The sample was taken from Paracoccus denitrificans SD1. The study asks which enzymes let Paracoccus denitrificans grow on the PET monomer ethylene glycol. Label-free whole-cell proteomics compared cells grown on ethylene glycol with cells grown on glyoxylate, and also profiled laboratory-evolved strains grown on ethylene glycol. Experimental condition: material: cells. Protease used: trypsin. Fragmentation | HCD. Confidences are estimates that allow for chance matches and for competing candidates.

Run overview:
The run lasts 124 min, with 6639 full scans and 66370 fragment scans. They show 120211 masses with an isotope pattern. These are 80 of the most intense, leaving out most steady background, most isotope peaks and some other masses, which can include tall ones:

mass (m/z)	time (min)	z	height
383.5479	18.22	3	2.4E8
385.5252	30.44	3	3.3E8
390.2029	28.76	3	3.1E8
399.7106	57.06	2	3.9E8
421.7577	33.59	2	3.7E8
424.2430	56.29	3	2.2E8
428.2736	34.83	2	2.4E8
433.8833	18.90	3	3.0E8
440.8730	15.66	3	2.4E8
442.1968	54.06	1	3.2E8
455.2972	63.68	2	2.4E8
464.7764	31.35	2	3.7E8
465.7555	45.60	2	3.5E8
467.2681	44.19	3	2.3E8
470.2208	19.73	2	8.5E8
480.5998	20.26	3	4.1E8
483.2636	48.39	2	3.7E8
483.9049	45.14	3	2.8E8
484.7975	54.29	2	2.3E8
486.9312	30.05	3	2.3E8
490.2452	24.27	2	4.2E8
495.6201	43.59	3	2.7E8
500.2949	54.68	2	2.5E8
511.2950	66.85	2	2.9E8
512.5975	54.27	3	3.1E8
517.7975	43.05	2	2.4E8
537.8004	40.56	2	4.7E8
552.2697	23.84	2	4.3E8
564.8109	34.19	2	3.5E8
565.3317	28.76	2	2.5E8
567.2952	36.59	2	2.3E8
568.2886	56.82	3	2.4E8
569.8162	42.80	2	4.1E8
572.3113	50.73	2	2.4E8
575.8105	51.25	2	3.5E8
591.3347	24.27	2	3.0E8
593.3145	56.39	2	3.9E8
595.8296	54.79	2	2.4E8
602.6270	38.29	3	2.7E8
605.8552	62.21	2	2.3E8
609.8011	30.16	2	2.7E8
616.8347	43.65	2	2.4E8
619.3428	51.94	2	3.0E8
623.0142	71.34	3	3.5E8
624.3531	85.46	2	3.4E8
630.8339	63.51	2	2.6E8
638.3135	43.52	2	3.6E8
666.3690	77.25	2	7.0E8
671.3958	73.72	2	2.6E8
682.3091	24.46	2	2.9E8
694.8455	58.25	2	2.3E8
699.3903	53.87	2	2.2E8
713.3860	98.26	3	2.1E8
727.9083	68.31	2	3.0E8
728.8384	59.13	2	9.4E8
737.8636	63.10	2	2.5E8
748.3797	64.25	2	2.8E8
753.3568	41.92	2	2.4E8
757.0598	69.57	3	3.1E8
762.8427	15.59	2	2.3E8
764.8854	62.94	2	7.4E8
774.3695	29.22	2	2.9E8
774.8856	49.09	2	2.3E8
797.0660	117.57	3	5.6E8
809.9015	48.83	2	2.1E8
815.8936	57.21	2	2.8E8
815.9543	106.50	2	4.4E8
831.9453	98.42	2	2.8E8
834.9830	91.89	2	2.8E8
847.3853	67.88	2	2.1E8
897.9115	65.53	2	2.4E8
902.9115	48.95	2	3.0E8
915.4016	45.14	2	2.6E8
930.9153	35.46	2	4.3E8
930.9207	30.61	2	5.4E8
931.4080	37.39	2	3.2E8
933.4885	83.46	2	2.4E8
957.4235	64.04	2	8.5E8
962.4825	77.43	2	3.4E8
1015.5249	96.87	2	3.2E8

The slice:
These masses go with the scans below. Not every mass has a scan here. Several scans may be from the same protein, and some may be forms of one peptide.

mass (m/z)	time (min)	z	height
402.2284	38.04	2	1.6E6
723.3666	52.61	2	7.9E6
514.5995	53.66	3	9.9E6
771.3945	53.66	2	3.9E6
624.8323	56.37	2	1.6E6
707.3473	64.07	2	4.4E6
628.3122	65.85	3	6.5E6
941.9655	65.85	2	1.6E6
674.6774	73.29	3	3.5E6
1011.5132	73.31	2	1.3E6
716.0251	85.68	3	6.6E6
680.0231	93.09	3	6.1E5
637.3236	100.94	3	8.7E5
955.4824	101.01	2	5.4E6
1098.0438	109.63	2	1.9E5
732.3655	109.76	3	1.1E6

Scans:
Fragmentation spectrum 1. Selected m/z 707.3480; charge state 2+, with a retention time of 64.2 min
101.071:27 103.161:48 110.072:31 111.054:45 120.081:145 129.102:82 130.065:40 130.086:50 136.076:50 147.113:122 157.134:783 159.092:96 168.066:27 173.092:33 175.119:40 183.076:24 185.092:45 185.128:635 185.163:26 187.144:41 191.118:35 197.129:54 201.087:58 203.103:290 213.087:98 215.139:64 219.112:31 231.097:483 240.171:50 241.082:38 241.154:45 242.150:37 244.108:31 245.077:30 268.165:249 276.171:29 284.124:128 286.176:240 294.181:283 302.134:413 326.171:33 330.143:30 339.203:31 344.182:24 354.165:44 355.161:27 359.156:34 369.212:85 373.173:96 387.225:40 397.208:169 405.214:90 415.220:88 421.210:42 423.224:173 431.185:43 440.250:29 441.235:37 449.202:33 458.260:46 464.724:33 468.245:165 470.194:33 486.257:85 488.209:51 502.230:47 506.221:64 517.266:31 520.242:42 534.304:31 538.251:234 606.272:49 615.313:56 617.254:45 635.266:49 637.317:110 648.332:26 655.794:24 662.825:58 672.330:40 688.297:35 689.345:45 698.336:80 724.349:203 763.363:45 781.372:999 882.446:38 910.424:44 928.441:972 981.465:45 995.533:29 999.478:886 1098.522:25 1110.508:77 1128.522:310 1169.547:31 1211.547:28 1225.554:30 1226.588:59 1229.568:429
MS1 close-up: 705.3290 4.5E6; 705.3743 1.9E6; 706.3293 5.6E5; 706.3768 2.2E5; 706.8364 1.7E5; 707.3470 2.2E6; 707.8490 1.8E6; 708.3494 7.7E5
Peptide call: ALTEAFGSVDEFK
Chance of being right: 99%
Runners-up: -
Interpreted peaks:
  147.113 y1
  294.181 y2
  423.224 y3
  538.251 y4
  637.317 y5
  724.349 y6
  781.372 y7
  928.441 y8
  464.724 y8^2+
  999.478 y9
  1128.522 y10
  1229.568 y11
  185.128 b2
  286.176 b3
  415.220 b4
  486.257 b5
  129.102 y1-18
  130.086 y1-17
  276.171 y2-18
  405.214 y3-18
  520.242 y4-18
  354.165 y6-17^2+
  763.363 y7-18
  910.424 y8-18
  981.465 y9-18
  1110.508 y10-18
  1211.547 y11-18
  662.825 y12-18^2+
  268.165 b3-18
  397.208 b4-18
  468.245 b5-18
  615.313 b6-18
  672.330 b7-18
  157.134 a2
  387.225 a4
  458.260 a5
  698.336 parent-18^2+
  173.092 int. EA-28
  183.076 int. EA-18
  187.144 int. LT-28
  191.118 int. AF-28
  197.129 int. LT-18
  201.087 int. EA
  203.103 int. TE-28
  213.087 int. TE-18
  215.139 int. LT
  219.112 int. AF
  231.097 int. TE
  245.077 int. DE
  284.124 int. TEA-18
  302.134 int. TEA
  326.171 int. LTE-18
  344.182 int. LTE
  359.156 int. GSVD
  449.202 int. TEAF
  120.081 imm F

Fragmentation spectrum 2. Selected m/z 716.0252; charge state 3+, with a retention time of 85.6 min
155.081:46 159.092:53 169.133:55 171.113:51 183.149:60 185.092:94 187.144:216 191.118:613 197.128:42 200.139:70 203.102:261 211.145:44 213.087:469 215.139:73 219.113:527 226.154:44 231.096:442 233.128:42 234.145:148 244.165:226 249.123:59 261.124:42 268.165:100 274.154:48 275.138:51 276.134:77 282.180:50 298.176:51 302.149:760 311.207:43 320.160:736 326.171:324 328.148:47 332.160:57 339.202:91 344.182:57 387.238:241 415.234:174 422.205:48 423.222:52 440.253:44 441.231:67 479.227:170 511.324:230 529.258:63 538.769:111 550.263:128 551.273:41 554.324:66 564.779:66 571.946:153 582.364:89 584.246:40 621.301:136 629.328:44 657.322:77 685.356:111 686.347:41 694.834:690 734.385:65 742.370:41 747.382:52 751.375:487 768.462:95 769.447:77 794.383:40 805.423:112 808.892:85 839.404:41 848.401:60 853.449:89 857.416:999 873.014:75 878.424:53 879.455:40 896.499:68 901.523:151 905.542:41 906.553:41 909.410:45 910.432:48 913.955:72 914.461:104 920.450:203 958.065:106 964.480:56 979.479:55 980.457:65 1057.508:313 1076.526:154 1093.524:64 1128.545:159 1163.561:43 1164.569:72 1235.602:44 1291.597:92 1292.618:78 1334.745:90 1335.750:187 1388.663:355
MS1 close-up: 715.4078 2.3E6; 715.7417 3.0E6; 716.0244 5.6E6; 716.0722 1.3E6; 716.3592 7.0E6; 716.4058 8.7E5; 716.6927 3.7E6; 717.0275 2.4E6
Peptide call: AFTLPDLPYAHDALAAGGMSK
Chance of being right: 99%
Runners-up: -
Interpreted peaks:
  234.145 y2
  422.205 y4
  479.227 y5
  550.263 y6
  621.301 y7
  734.385 y8
  805.423 y9
  920.450 y10
  1057.508 y11
  529.258 y11^2+
  1128.545 y12
  564.779 y12^2+
  1291.597 y13
  1388.663 y14
  694.834 y14^2+
  751.375 y15^2+
  808.892 y16^2+
  857.416 y17^2+
  913.955 y18^2+
  964.480 y19^2+
  219.113 b2
  320.160 b3
  742.370 y15-18^2+
  302.149 b3-18
  415.234 b4-18
  191.118 a2
  183.149 int. LP-28
  185.092 int. PD-28
  187.144 int. TL-28
  197.128 int. TL-18
  211.145 int. LP
  213.087 int. PD
  215.139 int. TL
  233.128 int. PY-28
  249.123 int. FT
  261.124 int. PY
  326.171 int. LPD
  332.160 int. PYA
  423.222 int. PDLP
  584.246 int. PYAHD
  657.322 int. PDLPYA
  914.461 y18^2+ M+1

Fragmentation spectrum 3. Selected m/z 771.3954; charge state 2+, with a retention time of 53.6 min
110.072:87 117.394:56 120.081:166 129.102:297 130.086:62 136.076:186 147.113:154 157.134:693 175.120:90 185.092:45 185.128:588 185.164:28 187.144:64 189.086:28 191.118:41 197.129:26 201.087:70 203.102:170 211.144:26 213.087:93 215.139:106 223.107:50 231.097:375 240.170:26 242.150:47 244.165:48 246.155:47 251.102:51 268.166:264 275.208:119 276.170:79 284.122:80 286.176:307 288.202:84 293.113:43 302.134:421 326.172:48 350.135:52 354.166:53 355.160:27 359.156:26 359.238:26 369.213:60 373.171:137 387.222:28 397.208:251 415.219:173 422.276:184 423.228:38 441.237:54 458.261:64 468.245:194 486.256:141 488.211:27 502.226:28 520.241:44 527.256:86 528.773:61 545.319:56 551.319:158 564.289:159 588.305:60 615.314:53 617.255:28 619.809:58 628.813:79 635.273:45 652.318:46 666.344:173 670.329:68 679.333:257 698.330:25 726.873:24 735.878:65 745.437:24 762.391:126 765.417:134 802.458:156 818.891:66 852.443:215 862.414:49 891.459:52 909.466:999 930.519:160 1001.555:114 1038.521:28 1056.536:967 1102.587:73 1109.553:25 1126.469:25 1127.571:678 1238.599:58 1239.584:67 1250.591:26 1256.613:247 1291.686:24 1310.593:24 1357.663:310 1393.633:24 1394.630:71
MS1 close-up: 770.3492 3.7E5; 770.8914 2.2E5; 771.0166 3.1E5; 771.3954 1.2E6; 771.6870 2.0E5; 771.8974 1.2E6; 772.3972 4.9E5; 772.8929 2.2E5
Against scan 1, the neutral mass is about 128.09 Da heavier. Shared peaks include that scan's b2, b3, b4, b5 and y1. Shifted by that mass: scan 1's y2 to 422.276 (y3 here), y3 to 551.319 (y4 here), y4 to 666.344 (y5 here), y5 to 765.417 (y6 here), y6 to 852.443 (y7 here).
Peptide call: ALTEAFGSVDEFKK
Chance of being right: 99%
Runners-up: -
Interpreted peaks:
  147.113 y1
  275.208 y2
  422.276 y3
  551.319 y4
  666.344 y5
  765.417 y6
  852.443 y7
  909.466 y8
  1056.536 y9
  528.773 y9^2+
  1127.571 y10
  564.289 y10^2+
  1256.613 y11
  628.813 y11^2+
  1357.663 y12
  679.333 y12^2+
  735.878 y13^2+
  185.128 b2
  286.176 b3
  415.219 b4
  486.256 b5
  129.102 y1-18
  130.086 y1-17
  891.459 y8-18
  1038.521 y9-18
  1109.553 y10-18
  1238.599 y11-18
  1239.584 y11-17
  619.809 y11-18^2+
  670.329 y12-18^2+
  726.873 y13-18^2+
  268.166 b3-18
  397.208 b4-18
  468.245 b5-18
  615.314 b6-18
  157.134 a2
  387.222 a4
  458.261 a5
  762.391 parent-18^2+
  187.144 int. LT-28
  197.129 int. LT-18
  201.087 int. EA
  203.102 int. TE-28
  213.087 int. TE-18
  215.139 int. LT
  231.097 int. TE
  276.170 int. FK
  284.122 int. TEA-18
  302.134 int. TEA
  359.156 int. GSVD
  520.241 int. DEFK
  120.081 imm F

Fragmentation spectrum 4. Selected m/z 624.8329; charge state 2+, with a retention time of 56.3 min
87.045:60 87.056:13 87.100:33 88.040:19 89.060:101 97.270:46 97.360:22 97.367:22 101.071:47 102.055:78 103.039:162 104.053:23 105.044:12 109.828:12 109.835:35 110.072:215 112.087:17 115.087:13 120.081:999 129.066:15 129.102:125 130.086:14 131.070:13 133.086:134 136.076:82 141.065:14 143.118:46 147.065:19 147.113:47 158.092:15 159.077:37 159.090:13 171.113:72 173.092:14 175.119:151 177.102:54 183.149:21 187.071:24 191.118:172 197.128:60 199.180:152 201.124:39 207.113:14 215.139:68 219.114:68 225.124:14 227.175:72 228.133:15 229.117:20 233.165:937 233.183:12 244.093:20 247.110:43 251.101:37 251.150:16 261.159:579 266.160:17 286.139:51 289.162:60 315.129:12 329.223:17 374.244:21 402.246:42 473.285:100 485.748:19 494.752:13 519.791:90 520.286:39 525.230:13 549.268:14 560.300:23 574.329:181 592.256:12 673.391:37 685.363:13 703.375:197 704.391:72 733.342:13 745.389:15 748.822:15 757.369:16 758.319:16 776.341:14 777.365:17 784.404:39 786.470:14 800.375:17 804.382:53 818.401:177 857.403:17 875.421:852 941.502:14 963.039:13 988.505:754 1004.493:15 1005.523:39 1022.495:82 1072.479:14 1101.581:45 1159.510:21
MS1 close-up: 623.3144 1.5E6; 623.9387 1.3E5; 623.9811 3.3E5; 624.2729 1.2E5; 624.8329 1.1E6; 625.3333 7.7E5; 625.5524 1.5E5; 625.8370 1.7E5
Peptide call: FLLGDETAINR
Chance of being right: 99%
Runners-up: -
Interpreted peaks:
  175.119 y1
  289.162 y2
  402.246 y3
  473.285 y4
  574.329 y5
  703.375 y6
  818.401 y7
  875.421 y8
  988.505 y9
  494.752 y9^2+
  1101.581 y10
  261.159 b2
  374.244 b3
  158.092 y1-17
  685.363 y6-18
  857.403 y8-18
  485.748 y9-18^2+
  233.165 a2
  143.118 int. LG-28
  171.113 int. LG
  173.092 int. TA
  199.180 int. LL-28
  227.175 int. LL
  228.133 int. IN
  286.139 int. LGD
  87.056 imm N
  88.040 imm D
  102.055 imm E
  112.087 imm R-17
  120.081 imm F

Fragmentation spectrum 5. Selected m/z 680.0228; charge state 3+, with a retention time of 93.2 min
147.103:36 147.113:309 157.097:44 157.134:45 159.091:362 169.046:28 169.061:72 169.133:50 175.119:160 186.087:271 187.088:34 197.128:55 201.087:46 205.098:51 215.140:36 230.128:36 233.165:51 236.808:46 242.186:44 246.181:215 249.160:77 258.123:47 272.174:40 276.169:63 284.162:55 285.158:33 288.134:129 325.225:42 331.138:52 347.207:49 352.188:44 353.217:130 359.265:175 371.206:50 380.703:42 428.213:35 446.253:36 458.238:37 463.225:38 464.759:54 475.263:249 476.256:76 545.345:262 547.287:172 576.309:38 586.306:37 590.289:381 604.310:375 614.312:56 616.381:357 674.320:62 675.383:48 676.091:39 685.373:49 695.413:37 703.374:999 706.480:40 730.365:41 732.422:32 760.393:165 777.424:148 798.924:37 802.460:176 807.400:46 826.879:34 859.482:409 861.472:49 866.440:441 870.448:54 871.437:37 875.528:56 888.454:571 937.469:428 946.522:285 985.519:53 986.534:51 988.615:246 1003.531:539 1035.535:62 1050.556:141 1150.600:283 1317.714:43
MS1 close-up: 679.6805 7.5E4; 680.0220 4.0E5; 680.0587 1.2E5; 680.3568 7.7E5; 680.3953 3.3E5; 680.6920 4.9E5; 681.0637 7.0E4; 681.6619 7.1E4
Peptide call: KFAEAGVGQFGSGWAWLVK
Chance of being right: 99%
Runners-up: -
Interpreted peaks:
  147.113 y1
  246.181 y2
  359.265 y3
  545.345 y4
  616.381 y5
  802.460 y6
  859.482 y7
  946.522 y8
  1003.531 y9
  1150.600 y10
  276.169 b2
  347.207 b3
  476.256 b4
  547.287 b5
  604.310 b6
  703.374 b7
  352.188 b7^2+
  760.393 b8
  380.703 b8^2+
  888.454 b9
  1035.535 b10
  590.289 b12^2+
  464.759 y8-18^2+
  985.519 y9-18
  458.238 b4-18
  586.306 b6-18
  685.373 b7-18
  870.448 b9-18
  871.437 b9-17
  937.469 b18-18^2+
  576.309 a6
  675.383 a7
  157.097 int. GV
  186.087 int. GQ
  201.087 int. AE
  205.098 int. FG
  230.128 int. WA-28
  258.123 int. WA
  331.138 int. SGW
  371.206 int. AWL
  159.091 imm W
  187.088 int. GQ M+1

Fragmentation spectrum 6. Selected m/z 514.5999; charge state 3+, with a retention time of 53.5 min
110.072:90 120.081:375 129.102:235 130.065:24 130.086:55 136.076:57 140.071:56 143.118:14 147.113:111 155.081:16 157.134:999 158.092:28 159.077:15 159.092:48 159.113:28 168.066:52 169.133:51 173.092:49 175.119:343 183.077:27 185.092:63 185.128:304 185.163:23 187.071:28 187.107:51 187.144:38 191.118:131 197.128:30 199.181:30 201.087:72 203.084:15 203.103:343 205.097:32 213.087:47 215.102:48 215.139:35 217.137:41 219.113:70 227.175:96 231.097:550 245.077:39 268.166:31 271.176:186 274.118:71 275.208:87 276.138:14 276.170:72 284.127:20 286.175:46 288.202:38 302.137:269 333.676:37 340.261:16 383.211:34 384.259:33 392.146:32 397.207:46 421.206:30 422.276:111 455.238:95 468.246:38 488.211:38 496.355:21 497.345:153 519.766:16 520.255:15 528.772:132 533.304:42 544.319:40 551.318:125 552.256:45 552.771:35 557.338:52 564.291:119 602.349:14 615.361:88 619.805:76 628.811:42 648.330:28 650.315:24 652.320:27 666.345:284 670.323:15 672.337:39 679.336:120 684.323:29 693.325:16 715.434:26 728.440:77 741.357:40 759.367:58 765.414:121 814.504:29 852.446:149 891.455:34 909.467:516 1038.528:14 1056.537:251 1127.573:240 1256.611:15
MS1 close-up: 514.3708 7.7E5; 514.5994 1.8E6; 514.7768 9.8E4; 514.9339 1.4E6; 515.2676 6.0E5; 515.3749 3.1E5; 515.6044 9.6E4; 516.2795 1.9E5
Same neutral mass as scan 3, at another charge and at about the same time. The peaks in common include scan 3's y8, y9, y9^2+, y10, y10^2+, y11, y11^2+ and y12^2+.
Peptide call: ALTEAFGSVDEFKK
Chance of being right: 99%
Runners-up: -
Interpreted peaks:
  147.113 y1
  275.208 y2
  422.276 y3
  551.318 y4
  666.345 y5
  333.676 y5^2+
  765.414 y6
  383.211 y6^2+
  852.446 y7
  909.467 y8
  455.238 y8^2+
  1056.537 y9
  528.772 y9^2+
  1127.573 y10
  564.291 y10^2+
  1256.611 y11
  628.811 y11^2+
  679.336 y12^2+
  185.128 b2
  286.175 b3
  129.102 y1-18
  130.086 y1-17
  533.304 y4-18
  648.330 y5-18
  891.455 y8-18
  1038.528 y9-18
  519.766 y9-18^2+
  520.255 y9-17^2+
  619.805 y11-18^2+
  670.323 y12-18^2+
  268.166 b3-18
  397.207 b4-18
  468.246 b5-18
  672.337 b7-18
  759.367 b8-18
  157.134 a2
  159.113 int. SV-28
  173.092 int. EA-28
  183.077 int. EA-18
  187.107 int. SV
  187.144 int. LT-28
  191.118 int. AF-28
  197.128 int. LT-18
  201.087 int. EA
  203.103 int. TE-28
  205.097 int. FG
  213.087 int. TE-18
  215.102 int. VD
  215.139 int. LT
  219.113 int. AF
  231.097 int. TE
  245.077 int. DE
  276.170 int. FK
  302.137 int. TEA
  392.146 int. DEF
  120.081 imm F

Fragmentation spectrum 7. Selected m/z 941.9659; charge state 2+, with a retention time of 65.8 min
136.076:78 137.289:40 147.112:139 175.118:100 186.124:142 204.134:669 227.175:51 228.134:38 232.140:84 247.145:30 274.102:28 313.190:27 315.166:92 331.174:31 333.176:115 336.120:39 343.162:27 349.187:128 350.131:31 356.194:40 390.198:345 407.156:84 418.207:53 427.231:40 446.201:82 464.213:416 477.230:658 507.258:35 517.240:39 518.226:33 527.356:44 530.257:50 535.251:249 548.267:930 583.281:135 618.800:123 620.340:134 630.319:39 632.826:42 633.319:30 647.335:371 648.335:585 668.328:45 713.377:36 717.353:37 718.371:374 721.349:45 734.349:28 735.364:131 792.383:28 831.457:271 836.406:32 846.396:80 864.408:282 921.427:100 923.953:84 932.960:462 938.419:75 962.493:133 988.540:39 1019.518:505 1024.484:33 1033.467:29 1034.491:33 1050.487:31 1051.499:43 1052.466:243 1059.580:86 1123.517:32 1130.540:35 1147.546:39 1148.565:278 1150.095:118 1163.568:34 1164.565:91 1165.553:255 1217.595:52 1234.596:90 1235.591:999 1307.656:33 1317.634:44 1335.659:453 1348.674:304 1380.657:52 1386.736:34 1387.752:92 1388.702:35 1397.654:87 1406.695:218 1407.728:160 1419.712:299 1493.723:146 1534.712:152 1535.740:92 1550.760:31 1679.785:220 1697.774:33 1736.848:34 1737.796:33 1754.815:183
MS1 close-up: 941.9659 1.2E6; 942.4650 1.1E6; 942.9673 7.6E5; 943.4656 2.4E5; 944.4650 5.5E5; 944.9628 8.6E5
Peptide call: KGYDALSEGMLAVASGEGK
Chance of being right: 99%
Runners-up: -
Interpreted peaks:
  147.112 y1
  204.134 y2
  333.176 y3
  390.198 y4
  477.230 y5
  548.267 y6
  647.335 y7
  718.371 y8
  831.457 y9
  962.493 y10
  1019.518 y11
  1148.565 y12
  1235.591 y13
  1348.674 y14
  1419.712 y15
  1754.815 y18
  186.124 b2
  349.187 b3
  464.213 b4
  535.251 b5
  648.335 b6
  735.364 b7
  864.408 b8
  921.427 b9
  1052.466 b10
  1165.553 b11
  583.281 b11^2+
  618.800 b12^2+
  1335.659 b13
  668.328 b13^2+
  1406.695 b14
  1493.723 b15
  1550.760 b16
  1679.785 b17
  315.166 y3-18
  530.257 y6-18
  1130.540 y12-18
  1737.796 y18-17
  331.174 b3-18
  446.201 b4-18
  517.240 b5-18
  518.226 b5-17
  630.319 b6-18
  717.353 b7-18
  846.396 b8-18
  1147.546 b11-18
  1317.634 b13-18
  507.258 a5
  620.340 a6
  1307.656 a13
  932.960 parent-18^2+
  274.102 int. SEG
  336.120 int. GYD
  350.131 int. YDA
  407.156 int. GYDA
  136.076 imm Y
Probably mixed in: AANEVYAELEASNEPFK (2+, m/z 941.45): y6 721.349, y7 792.383, y11 1234.596, y12 1397.654

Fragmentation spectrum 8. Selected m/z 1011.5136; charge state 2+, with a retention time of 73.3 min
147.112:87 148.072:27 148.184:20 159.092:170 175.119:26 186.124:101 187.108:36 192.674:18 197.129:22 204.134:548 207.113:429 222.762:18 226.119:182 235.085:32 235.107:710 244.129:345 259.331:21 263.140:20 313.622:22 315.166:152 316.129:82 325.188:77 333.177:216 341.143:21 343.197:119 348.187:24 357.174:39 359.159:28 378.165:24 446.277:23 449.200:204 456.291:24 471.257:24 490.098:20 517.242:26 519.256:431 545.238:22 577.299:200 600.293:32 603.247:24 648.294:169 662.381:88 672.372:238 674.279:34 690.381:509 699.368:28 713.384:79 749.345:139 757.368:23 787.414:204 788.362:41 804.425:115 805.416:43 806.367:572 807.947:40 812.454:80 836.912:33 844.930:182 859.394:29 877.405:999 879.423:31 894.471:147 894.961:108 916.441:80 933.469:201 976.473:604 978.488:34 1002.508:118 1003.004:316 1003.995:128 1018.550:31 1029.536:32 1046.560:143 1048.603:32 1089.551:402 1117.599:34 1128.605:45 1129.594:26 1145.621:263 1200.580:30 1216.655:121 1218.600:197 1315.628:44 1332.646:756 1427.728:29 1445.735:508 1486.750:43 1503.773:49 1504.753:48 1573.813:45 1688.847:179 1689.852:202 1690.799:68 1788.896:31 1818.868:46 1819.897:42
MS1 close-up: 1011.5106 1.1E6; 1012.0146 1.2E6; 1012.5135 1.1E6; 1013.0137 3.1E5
Peptide call: AYVDKLNELVAGTEWEGK
Chance of being right: 99%
Runners-up: -
Interpreted peaks:
  147.112 y1
  204.134 y2
  333.177 y3
  519.256 y4
  648.294 y5
  749.345 y6
  806.367 y7
  877.405 y8
  976.473 y9
  1089.551 y10
  1218.600 y11
  1332.646 y12
  1445.735 y13
  1573.813 y14
  787.414 y14^2+
  1688.847 y15
  844.930 y15^2+
  894.471 y16^2+
  235.107 b2
  449.200 b4
  577.299 b5
  690.381 b6
  804.425 b7
  933.469 b8
  1046.560 b9
  1145.621 b10
  1216.655 b11
  1503.773 b14
  1689.852 b15
  186.124 y2-18
  187.108 y2-17
  315.166 y3-18
  788.362 y7-18
  859.394 y8-18
  1200.580 y11-18
  1315.628 y12-17
  1427.728 y13-18
  672.372 b6-18
  916.441 b8-17
  1029.536 b9-17
  1128.605 b10-17
  1486.750 b14-17
  836.912 b15-17^2+
  207.113 a2
  1018.550 a9
  1002.508 parent-18^2+
  1003.004 parent-17^2+
  244.129 int. DK
  263.140 int. YV
  316.129 int. EW
  343.197 int. VDK
  357.174 int. LNE
  359.159 int. AGTE
  378.165 int. YVD
  471.257 int. DKLN
  159.092 imm W

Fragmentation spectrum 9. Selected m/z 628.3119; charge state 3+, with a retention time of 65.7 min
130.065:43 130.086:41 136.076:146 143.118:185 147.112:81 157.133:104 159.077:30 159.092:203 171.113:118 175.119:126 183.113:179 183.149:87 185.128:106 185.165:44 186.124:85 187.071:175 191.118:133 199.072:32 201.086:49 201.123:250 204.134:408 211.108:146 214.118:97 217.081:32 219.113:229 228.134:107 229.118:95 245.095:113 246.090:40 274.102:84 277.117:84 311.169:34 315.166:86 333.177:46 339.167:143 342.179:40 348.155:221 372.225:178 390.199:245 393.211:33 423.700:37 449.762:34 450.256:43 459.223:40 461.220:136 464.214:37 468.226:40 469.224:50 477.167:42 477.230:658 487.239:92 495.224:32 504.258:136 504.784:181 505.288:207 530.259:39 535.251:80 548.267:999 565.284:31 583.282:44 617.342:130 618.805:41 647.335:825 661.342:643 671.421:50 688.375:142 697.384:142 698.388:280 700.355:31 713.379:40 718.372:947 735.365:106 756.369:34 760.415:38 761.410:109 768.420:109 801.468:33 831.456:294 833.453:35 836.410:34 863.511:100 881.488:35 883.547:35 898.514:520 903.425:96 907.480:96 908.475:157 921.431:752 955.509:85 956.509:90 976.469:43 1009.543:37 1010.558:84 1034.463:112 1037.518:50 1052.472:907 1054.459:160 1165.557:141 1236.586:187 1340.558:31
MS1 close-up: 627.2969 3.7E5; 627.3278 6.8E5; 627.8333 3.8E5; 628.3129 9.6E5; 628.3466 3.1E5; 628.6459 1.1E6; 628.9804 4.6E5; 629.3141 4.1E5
The same neutral mass as scan 7, in a different charge state and at about the same time. Recurring here: that scan's y2, y3, y4, y5, y6, y7, y8 and y9.
Peptide call: KGYDALSEGMLAVASGEGK
Chance of being right: 99%
Runners-up: -
Interpreted peaks:
  147.112 y1
  204.134 y2
  333.177 y3
  390.199 y4
  477.230 y5
  548.267 y6
  647.335 y7
  718.372 y8
  831.456 y9
  186.124 b2
  464.214 b4
  535.251 b5
  735.365 b7
  921.431 b9
  461.220 b9^2+
  1052.472 b10
  1165.557 b11
  583.282 b11^2+
  1236.586 b12
  618.805 b12^2+
  130.086 y1-17
  315.166 y3-18
  459.223 y5-18
  530.259 y6-18
  423.700 b8-18^2+
  903.425 b9-18
  1034.463 b10-18
  143.118 int. AV-28
  157.133 int. AL-28
  159.077 int. AS
  171.113 int. AV
  183.113 int. LS-18
  185.128 int. AL
  187.071 int. DA
  199.072 int. SE-18
  201.123 int. LS
  217.081 int. SE
  274.102 int. SEG
  136.076 imm Y

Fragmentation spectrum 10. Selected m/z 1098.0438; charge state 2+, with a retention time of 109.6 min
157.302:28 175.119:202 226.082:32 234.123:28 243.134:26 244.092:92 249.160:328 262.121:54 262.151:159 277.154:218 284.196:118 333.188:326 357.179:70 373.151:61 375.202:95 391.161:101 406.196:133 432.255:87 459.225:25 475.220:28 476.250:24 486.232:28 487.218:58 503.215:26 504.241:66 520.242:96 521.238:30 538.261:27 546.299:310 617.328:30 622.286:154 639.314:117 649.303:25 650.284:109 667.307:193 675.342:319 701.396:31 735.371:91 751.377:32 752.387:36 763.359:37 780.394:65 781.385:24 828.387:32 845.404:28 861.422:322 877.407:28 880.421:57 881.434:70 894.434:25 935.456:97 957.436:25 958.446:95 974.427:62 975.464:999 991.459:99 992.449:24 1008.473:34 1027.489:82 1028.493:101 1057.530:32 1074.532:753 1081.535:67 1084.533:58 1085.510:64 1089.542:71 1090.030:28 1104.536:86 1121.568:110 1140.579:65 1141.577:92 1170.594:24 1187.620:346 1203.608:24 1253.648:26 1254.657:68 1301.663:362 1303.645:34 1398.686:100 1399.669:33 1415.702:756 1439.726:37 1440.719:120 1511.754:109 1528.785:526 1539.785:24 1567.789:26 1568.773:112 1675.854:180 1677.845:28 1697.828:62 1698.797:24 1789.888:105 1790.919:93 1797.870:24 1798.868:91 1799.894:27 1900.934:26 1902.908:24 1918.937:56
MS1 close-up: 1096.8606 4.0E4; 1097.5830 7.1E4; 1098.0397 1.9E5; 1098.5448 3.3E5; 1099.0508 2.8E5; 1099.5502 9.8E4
Peptide call: YLENFLNNLVNWENVASR
Chance of being right: 99%
Runners-up: -
Interpreted peaks:
  175.119 y1
  262.151 y2
  333.188 y3
  432.255 y4
  546.299 y5
  675.342 y6
  861.422 y7
  975.464 y8
  1074.532 y9
  1187.620 y10
  1301.663 y11
  1415.702 y12
  1528.785 y13
  1675.854 y14
  1789.888 y15
  1918.937 y16
  277.154 b2
  406.196 b3
  520.242 b4
  667.307 b5
  780.394 b6
  894.434 b7
  1008.473 b8
  1121.568 b9
  1170.594 y10-17
  1398.686 y12-17
  1511.754 y13-17
  1900.934 y16-18
  503.215 b4-17
  649.303 b5-18
  650.284 b5-17
  763.359 b6-17
  877.407 b7-17
  991.459 b8-17
  1104.536 b9-17
  1203.608 b10-17
  249.160 a2
  639.314 a5
  1089.542 parent-17^2+
  226.082 int. EN-18
  243.134 int. LE
  244.092 int. EN
  357.179 int. LEN
  373.151 int. ENF-18
  375.202 int. NFL
  391.161 int. ENF
  504.241 int. LENF

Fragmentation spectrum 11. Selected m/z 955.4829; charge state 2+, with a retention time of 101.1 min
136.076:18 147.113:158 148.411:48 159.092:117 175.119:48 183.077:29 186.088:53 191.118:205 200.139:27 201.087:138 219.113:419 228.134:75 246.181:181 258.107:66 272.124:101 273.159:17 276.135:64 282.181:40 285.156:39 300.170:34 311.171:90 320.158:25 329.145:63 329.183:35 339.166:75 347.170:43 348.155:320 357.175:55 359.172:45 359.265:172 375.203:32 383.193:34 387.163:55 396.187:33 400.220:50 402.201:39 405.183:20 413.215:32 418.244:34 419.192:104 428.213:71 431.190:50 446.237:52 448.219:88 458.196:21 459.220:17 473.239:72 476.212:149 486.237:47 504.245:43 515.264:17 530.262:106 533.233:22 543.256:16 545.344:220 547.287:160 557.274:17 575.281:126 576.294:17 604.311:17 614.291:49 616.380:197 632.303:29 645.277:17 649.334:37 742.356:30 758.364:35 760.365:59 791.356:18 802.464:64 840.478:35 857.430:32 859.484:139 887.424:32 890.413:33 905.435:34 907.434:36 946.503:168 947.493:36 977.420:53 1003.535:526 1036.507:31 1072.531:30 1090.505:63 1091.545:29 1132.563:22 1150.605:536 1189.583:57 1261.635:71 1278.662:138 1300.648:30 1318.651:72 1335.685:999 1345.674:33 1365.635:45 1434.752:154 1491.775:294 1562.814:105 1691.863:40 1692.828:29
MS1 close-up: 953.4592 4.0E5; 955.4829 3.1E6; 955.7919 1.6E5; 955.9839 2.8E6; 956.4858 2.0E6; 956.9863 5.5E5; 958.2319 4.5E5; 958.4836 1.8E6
Against scan 5, the neutral mass is about 128.10 Da lighter. The peaks in common include scan 5's y2, y3, y4, y5, y6, y7, y9 and y10. Moved by the same mass: that scan's b3 to 219.113 (b2 here), b4 to 348.155 (b3 here), b5 to 419.192 (b4 here), b6 to 476.212 (b5 here), b7 to 575.281 (b6 here).
Peptide call: FAEAGVGQFGSGWAWLVK
Chance of being right: 99%
Runners-up: -
Interpreted peaks:
  147.113 y1
  246.181 y2
  359.265 y3
  545.344 y4
  616.380 y5
  802.464 y6
  859.484 y7
  1003.535 y9
  1150.605 y10
  1278.662 y11
  1335.685 y12
  1434.752 y13
  1491.775 y14
  1562.814 y15
  1691.863 y16
  219.113 b2
  348.155 b3
  419.192 b4
  476.212 b5
  575.281 b6
  632.303 b7
  760.365 b8
  907.434 b9
  1261.635 y11-17
  1318.651 y12-17
  557.274 b6-18
  614.291 b7-18
  742.356 b8-18
  191.118 a2
  320.158 a3
  448.219 a5
  547.287 a6
  604.311 a7
  183.077 int. AE-18
  186.088 int. GQ
  201.087 int. AE
  228.134 int. AGV
  258.107 int. EAG
  272.124 int. AEA
  276.135 int. QF
  285.156 int. VGQ
  300.170 int. WL
  329.145 int. AEAG
  357.175 int. EAGV
  159.092 imm W

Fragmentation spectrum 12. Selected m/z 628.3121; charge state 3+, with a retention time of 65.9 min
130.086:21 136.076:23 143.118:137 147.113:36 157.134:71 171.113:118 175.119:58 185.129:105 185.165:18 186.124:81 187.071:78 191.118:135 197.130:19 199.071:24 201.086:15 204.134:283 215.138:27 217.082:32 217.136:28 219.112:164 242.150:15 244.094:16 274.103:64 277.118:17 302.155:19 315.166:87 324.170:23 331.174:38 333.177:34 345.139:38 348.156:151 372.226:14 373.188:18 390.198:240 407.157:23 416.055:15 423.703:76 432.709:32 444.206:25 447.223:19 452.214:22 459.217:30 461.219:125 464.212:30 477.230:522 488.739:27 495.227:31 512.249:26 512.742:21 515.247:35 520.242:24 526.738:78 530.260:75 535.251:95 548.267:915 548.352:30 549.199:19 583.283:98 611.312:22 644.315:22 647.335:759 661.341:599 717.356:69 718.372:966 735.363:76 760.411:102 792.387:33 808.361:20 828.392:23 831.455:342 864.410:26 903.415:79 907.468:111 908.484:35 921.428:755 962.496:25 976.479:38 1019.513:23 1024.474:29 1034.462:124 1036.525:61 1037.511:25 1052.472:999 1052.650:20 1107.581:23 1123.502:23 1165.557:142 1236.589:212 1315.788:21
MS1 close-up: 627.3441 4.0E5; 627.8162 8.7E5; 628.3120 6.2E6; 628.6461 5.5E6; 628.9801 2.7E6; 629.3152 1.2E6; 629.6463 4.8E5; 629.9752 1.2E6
Same precursor as scan 9 and at about the same time. The peaks in common include scan 9's y2, y3, y4, y5, y6, y7, y8 and y9.
Peptide call: KGYDALSEGMLAVASGEGK
Chance of being right: 99%
Runners-up: -
Interpreted peaks:
  147.113 y1
  204.134 y2
  333.177 y3
  390.198 y4
  477.230 y5
  548.267 y6
  647.335 y7
  324.170 y7^2+
  718.372 y8
  831.455 y9
  962.496 y10
  1019.513 y11
  512.249 y16^3+
  186.124 b2
  464.212 b4
  535.251 b5
  735.363 b7
  864.410 b8
  432.709 b8^2+
  921.428 b9
  461.219 b9^2+
  1052.472 b10
  526.738 b10^2+
  1165.557 b11
  583.283 b11^2+
  1236.589 b12
  130.086 y1-17
  315.166 y3-18
  459.217 y5-18
  530.260 y6-18
  331.174 b3-18
  717.356 b7-18
  423.703 b8-18^2+
  903.415 b9-18
  452.214 b9-18^2+
  1034.462 b10-18
  1024.474 a10
  143.118 int. AV-28
  157.134 int. AL-28
  171.113 int. AV
  185.129 int. AL
  187.071 int. DA
  199.071 int. SE-18
  217.082 int. SE
  242.150 int. AVA
  244.094 int. GEG
  274.103 int. SEG
  302.155 int. GML
  345.139 int. ASGE
  373.188 int. GMLA
  407.157 int. GYDA
  136.076 imm Y

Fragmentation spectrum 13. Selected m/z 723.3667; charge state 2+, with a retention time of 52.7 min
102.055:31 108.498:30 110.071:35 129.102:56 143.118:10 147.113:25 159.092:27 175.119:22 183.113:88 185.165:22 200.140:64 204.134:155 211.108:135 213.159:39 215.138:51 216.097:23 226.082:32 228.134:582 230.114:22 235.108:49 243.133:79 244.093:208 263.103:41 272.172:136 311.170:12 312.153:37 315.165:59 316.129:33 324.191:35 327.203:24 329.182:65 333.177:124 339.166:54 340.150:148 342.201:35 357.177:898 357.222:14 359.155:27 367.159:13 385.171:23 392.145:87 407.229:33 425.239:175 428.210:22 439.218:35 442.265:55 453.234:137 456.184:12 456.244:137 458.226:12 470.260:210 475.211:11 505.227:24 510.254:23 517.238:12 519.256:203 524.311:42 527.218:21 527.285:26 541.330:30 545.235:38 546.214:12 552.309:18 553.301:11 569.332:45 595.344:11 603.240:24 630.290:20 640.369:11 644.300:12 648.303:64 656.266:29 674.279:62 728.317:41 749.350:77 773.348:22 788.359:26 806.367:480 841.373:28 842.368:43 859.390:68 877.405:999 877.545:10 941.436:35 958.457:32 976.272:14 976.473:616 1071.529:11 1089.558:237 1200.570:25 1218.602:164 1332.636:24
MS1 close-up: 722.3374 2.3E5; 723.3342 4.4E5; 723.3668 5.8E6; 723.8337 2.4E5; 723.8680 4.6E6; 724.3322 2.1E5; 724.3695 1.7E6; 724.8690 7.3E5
Relative to scan 8, the neutral mass is about 576.29 Da lighter. Recurring here: scan 8's y5, y6, y7, y8, y9, y10, y11 and y12. Shifted by that mass: scan 8's b7 to 228.134 (b2 here), b8 to 357.177 (b3 here), b9 to 470.260 (b4 here), b10 to 569.332 (b5 here), b11 to 640.369 (b6 here).
Peptide call: LNELVAGTEWEGK
Chance of being right: 99%
Runners-up: -
Interpreted peaks:
  147.113 y1
  204.134 y2
  333.177 y3
  519.256 y4
  648.303 y5
  749.350 y6
  806.367 y7
  877.405 y8
  976.473 y9
  1089.558 y10
  1218.602 y11
  1332.636 y12
  228.134 b2
  357.177 b3
  470.260 b4
  569.332 b5
  640.369 b6
  129.102 y1-18
  315.165 y3-18
  630.290 y5-18
  788.359 y7-18
  859.390 y8-18
  958.457 y9-18
  211.108 b2-17
  339.166 b3-18
  340.150 b3-17
  453.234 b4-17
  200.140 a2
  329.182 a3
  442.265 a4
  541.330 a5
  185.165 int. LV-28
  213.159 int. LV
  215.138 int. EL-28
  216.097 int. NE-28
  226.082 int. NE-18
  230.114 int. AGT
  243.133 int. EL
  244.093 int. NE
  316.129 int. EW
  324.191 int. ELV-18
  342.201 int. ELV
  359.155 int. AGTE
  456.244 int. NELV
  102.055 imm E
  159.092 imm W

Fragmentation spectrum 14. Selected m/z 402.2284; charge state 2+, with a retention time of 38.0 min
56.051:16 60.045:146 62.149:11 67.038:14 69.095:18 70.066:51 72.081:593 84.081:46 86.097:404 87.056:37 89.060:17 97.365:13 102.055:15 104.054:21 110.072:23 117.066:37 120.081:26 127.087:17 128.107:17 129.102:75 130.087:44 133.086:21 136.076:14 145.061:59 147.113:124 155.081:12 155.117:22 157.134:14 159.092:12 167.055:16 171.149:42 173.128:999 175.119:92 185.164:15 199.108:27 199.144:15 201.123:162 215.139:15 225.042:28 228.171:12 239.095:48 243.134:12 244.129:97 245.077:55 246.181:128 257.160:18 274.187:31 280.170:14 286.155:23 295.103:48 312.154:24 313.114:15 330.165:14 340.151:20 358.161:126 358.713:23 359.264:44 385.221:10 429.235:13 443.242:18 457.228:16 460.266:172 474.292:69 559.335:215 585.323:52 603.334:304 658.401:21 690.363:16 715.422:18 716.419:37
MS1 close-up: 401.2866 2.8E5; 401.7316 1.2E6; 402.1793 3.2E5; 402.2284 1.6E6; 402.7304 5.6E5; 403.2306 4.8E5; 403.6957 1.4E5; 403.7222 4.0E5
Peptide call: SLEDIVK
Chance of being right: 99%
Runners-up: -
Interpreted peaks:
  147.113 y1
  246.181 y2
  359.264 y3
  474.292 y4
  603.334 y5
  716.419 y6
  358.713 y6^2+
  201.123 b2
  330.165 b3
  129.102 y1-18
  130.087 y1-17
  228.171 y2-18
  585.323 y5-18
  312.154 b3-18
  60.045 a1
  173.128 a2
  215.139 int. LE-28
  243.134 int. LE
  245.077 int. ED
  340.151 int. LED-18
  358.161 int. LED
  457.228 int. EDIV
  72.081 imm V
  84.081 imm K-17
  86.097 imm L/I
  102.055 imm E

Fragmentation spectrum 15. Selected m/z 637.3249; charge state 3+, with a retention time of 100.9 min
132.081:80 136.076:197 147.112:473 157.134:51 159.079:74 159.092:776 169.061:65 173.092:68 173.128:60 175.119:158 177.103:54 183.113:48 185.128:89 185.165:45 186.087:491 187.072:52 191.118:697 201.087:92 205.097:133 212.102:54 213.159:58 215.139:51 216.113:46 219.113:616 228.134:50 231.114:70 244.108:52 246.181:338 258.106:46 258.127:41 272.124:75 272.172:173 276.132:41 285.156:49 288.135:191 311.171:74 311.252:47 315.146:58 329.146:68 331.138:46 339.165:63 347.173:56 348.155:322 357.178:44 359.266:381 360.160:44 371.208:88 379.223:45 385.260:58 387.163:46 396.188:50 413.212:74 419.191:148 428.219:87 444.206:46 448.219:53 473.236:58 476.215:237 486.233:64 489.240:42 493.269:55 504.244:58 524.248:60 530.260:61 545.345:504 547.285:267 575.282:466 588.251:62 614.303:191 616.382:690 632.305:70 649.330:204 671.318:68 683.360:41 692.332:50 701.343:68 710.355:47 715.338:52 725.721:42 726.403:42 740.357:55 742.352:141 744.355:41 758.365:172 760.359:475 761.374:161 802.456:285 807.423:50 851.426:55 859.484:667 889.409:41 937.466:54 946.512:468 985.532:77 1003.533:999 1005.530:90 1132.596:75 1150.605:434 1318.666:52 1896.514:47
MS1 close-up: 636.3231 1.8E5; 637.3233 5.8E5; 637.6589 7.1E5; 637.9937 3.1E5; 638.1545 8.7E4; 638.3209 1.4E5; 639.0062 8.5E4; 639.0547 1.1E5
Same neutral mass as scan 11, in a different charge state and at about the same time. The peaks in common include scan 11's y2, y3, y4, y5, y6, y7, y9 and y10.
Peptide call: FAEAGVGQFGSGWAWLVK
Chance of being right: 99%
Runners-up: -
Interpreted peaks:
  147.112 y1
  246.181 y2
  359.266 y3
  545.345 y4
  616.382 y5
  802.456 y6
  859.484 y7
  946.512 y8
  1003.533 y9
  1150.605 y10
  219.113 b2
  348.155 b3
  419.191 b4
  476.215 b5
  575.282 b6
  632.305 b7
  760.359 b8
  985.532 y9-18
  493.269 y9-18^2+
  1132.596 y10-18
  1318.666 y12-17
  742.352 b8-18
  191.118 a2
  448.219 a5
  547.285 a6
  173.092 int. AE-28
  177.103 int. FG-28
  185.165 int. LV-28
  186.087 int. GQ
  201.087 int. AE
  205.097 int. FG
  213.159 int. LV
  216.113 int. GW-28
  228.134 int. AGV
  244.108 int. GW
  258.106 int. EAG
  272.124 int. AEA
  276.132 int. QF
  285.156 int. VGQ
  315.146 int. GWA
  329.146 int. AEAG
  331.138 int. SGW
  357.178 int. EAGV
  371.208 int. AWL
  444.206 int. WAW
  159.092 imm W

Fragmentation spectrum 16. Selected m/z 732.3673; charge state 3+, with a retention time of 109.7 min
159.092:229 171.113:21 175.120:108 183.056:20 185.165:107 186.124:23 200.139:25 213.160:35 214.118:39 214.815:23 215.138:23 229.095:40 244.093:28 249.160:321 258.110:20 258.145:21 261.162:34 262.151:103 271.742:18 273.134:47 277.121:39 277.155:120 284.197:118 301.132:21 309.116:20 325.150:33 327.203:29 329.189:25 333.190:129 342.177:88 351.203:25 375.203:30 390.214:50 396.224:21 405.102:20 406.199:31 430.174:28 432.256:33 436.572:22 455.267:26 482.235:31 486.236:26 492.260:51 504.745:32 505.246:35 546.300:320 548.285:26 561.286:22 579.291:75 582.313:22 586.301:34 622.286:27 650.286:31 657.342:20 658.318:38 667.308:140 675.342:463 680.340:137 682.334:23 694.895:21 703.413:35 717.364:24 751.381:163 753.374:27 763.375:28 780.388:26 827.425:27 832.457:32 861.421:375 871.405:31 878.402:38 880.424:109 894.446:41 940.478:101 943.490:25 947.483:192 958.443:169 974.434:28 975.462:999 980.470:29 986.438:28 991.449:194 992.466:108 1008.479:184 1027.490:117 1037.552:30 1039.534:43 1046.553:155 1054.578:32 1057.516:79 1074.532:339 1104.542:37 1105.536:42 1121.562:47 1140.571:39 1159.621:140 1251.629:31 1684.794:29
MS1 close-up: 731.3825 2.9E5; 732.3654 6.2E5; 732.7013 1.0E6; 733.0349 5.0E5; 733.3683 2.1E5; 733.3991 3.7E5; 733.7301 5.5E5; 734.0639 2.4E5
Same neutral mass as scan 10, in a different charge state and at about the same time. Recurring here: that scan's y2, y3, y4, y5, y6, y7, y8 and y9.
Peptide call: YLENFLNNLVNWENVASR
Chance of being right: 99%
Runners-up: -
Interpreted peaks:
  175.120 y1
  262.151 y2
  333.190 y3
  432.256 y4
  546.300 y5
  675.342 y6
  861.421 y7
  975.462 y8
  1074.532 y9
  277.155 b2
  406.199 b3
  667.308 b5
  780.388 b6
  1008.479 b8
  1121.562 b9
  658.318 y6-17
  958.443 y8-17
  1057.516 y9-17
  650.286 b5-17
  991.449 b8-17
  1104.542 b9-17
  249.160 a2
  171.113 int. VA
  185.165 int. LV-28
  186.124 int. VN-28
  213.160 int. LV
  214.118 int. VN
  229.095 int. NN
  244.093 int. EN
  258.145 int. VAS
  261.162 int. FL
  327.203 int. NLV
  342.177 int. LNN
  375.203 int. NFL
  430.174 int. NWE
  159.092 imm W
  1105.536 b9-17 M+1

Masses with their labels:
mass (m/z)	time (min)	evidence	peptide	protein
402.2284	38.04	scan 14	SLEDIVK	Superoxide dismutase (A1AZD6)
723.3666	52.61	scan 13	LNELVAGTEWEGK	Superoxide dismutase (A1AZD6)
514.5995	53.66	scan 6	ALTEAFGSVDEFKK	Superoxide dismutase (A1AZD6)
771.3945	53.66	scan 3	ALTEAFGSVDEFKK	Superoxide dismutase (A1AZD6)
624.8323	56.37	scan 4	FLLGDETAINR	HemY domain protein (A1B3J3)
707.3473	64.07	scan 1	ALTEAFGSVDEFK	Superoxide dismutase (A1AZD6)
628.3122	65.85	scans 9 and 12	KGYDALSEGMLAVASGEGK	HemY domain protein (A1B3J3)
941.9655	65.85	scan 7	KGYDALSEGMLAVASGEGK	HemY domain protein (A1B3J3)
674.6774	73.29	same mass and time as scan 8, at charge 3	AYVDKLNELVAGTEWEGK	Superoxide dismutase (A1AZD6)
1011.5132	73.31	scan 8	AYVDKLNELVAGTEWEGK	Superoxide dismutase (A1AZD6)
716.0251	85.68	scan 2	AFTLPDLPYAHDALAAGGMSK	Superoxide dismutase (A1AZD6)
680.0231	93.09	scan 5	KFAEAGVGQFGSGWAWLVK	Superoxide dismutase (A1AZD6)
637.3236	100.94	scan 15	FAEAGVGQFGSGWAWLVK	Superoxide dismutase (A1AZD6)
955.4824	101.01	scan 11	FAEAGVGQFGSGWAWLVK	Superoxide dismutase (A1AZD6)
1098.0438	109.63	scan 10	YLENFLNNLVNWENVASR	Superoxide dismutase (A1AZD6)
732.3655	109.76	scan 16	YLENFLNNLVNWENVASR	Superoxide dismutase (A1AZD6)

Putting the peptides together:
- Scans 1, 2, 3, 5, 6, 8, 10, 11, 13, 14, 15 and 16: 9 peptides of Superoxide dismutase (Pden_0518, A1AZD6). These scans cover residues 2-22, 35-59, 103-135 and 181-198 of its 199 residues.
- Scans 4, 7, 9 and 12: 2 peptides of HemY domain protein (Pden_1995, A1B3J3). These scans cover residues 91-101 and 110-128 of its 596 residues.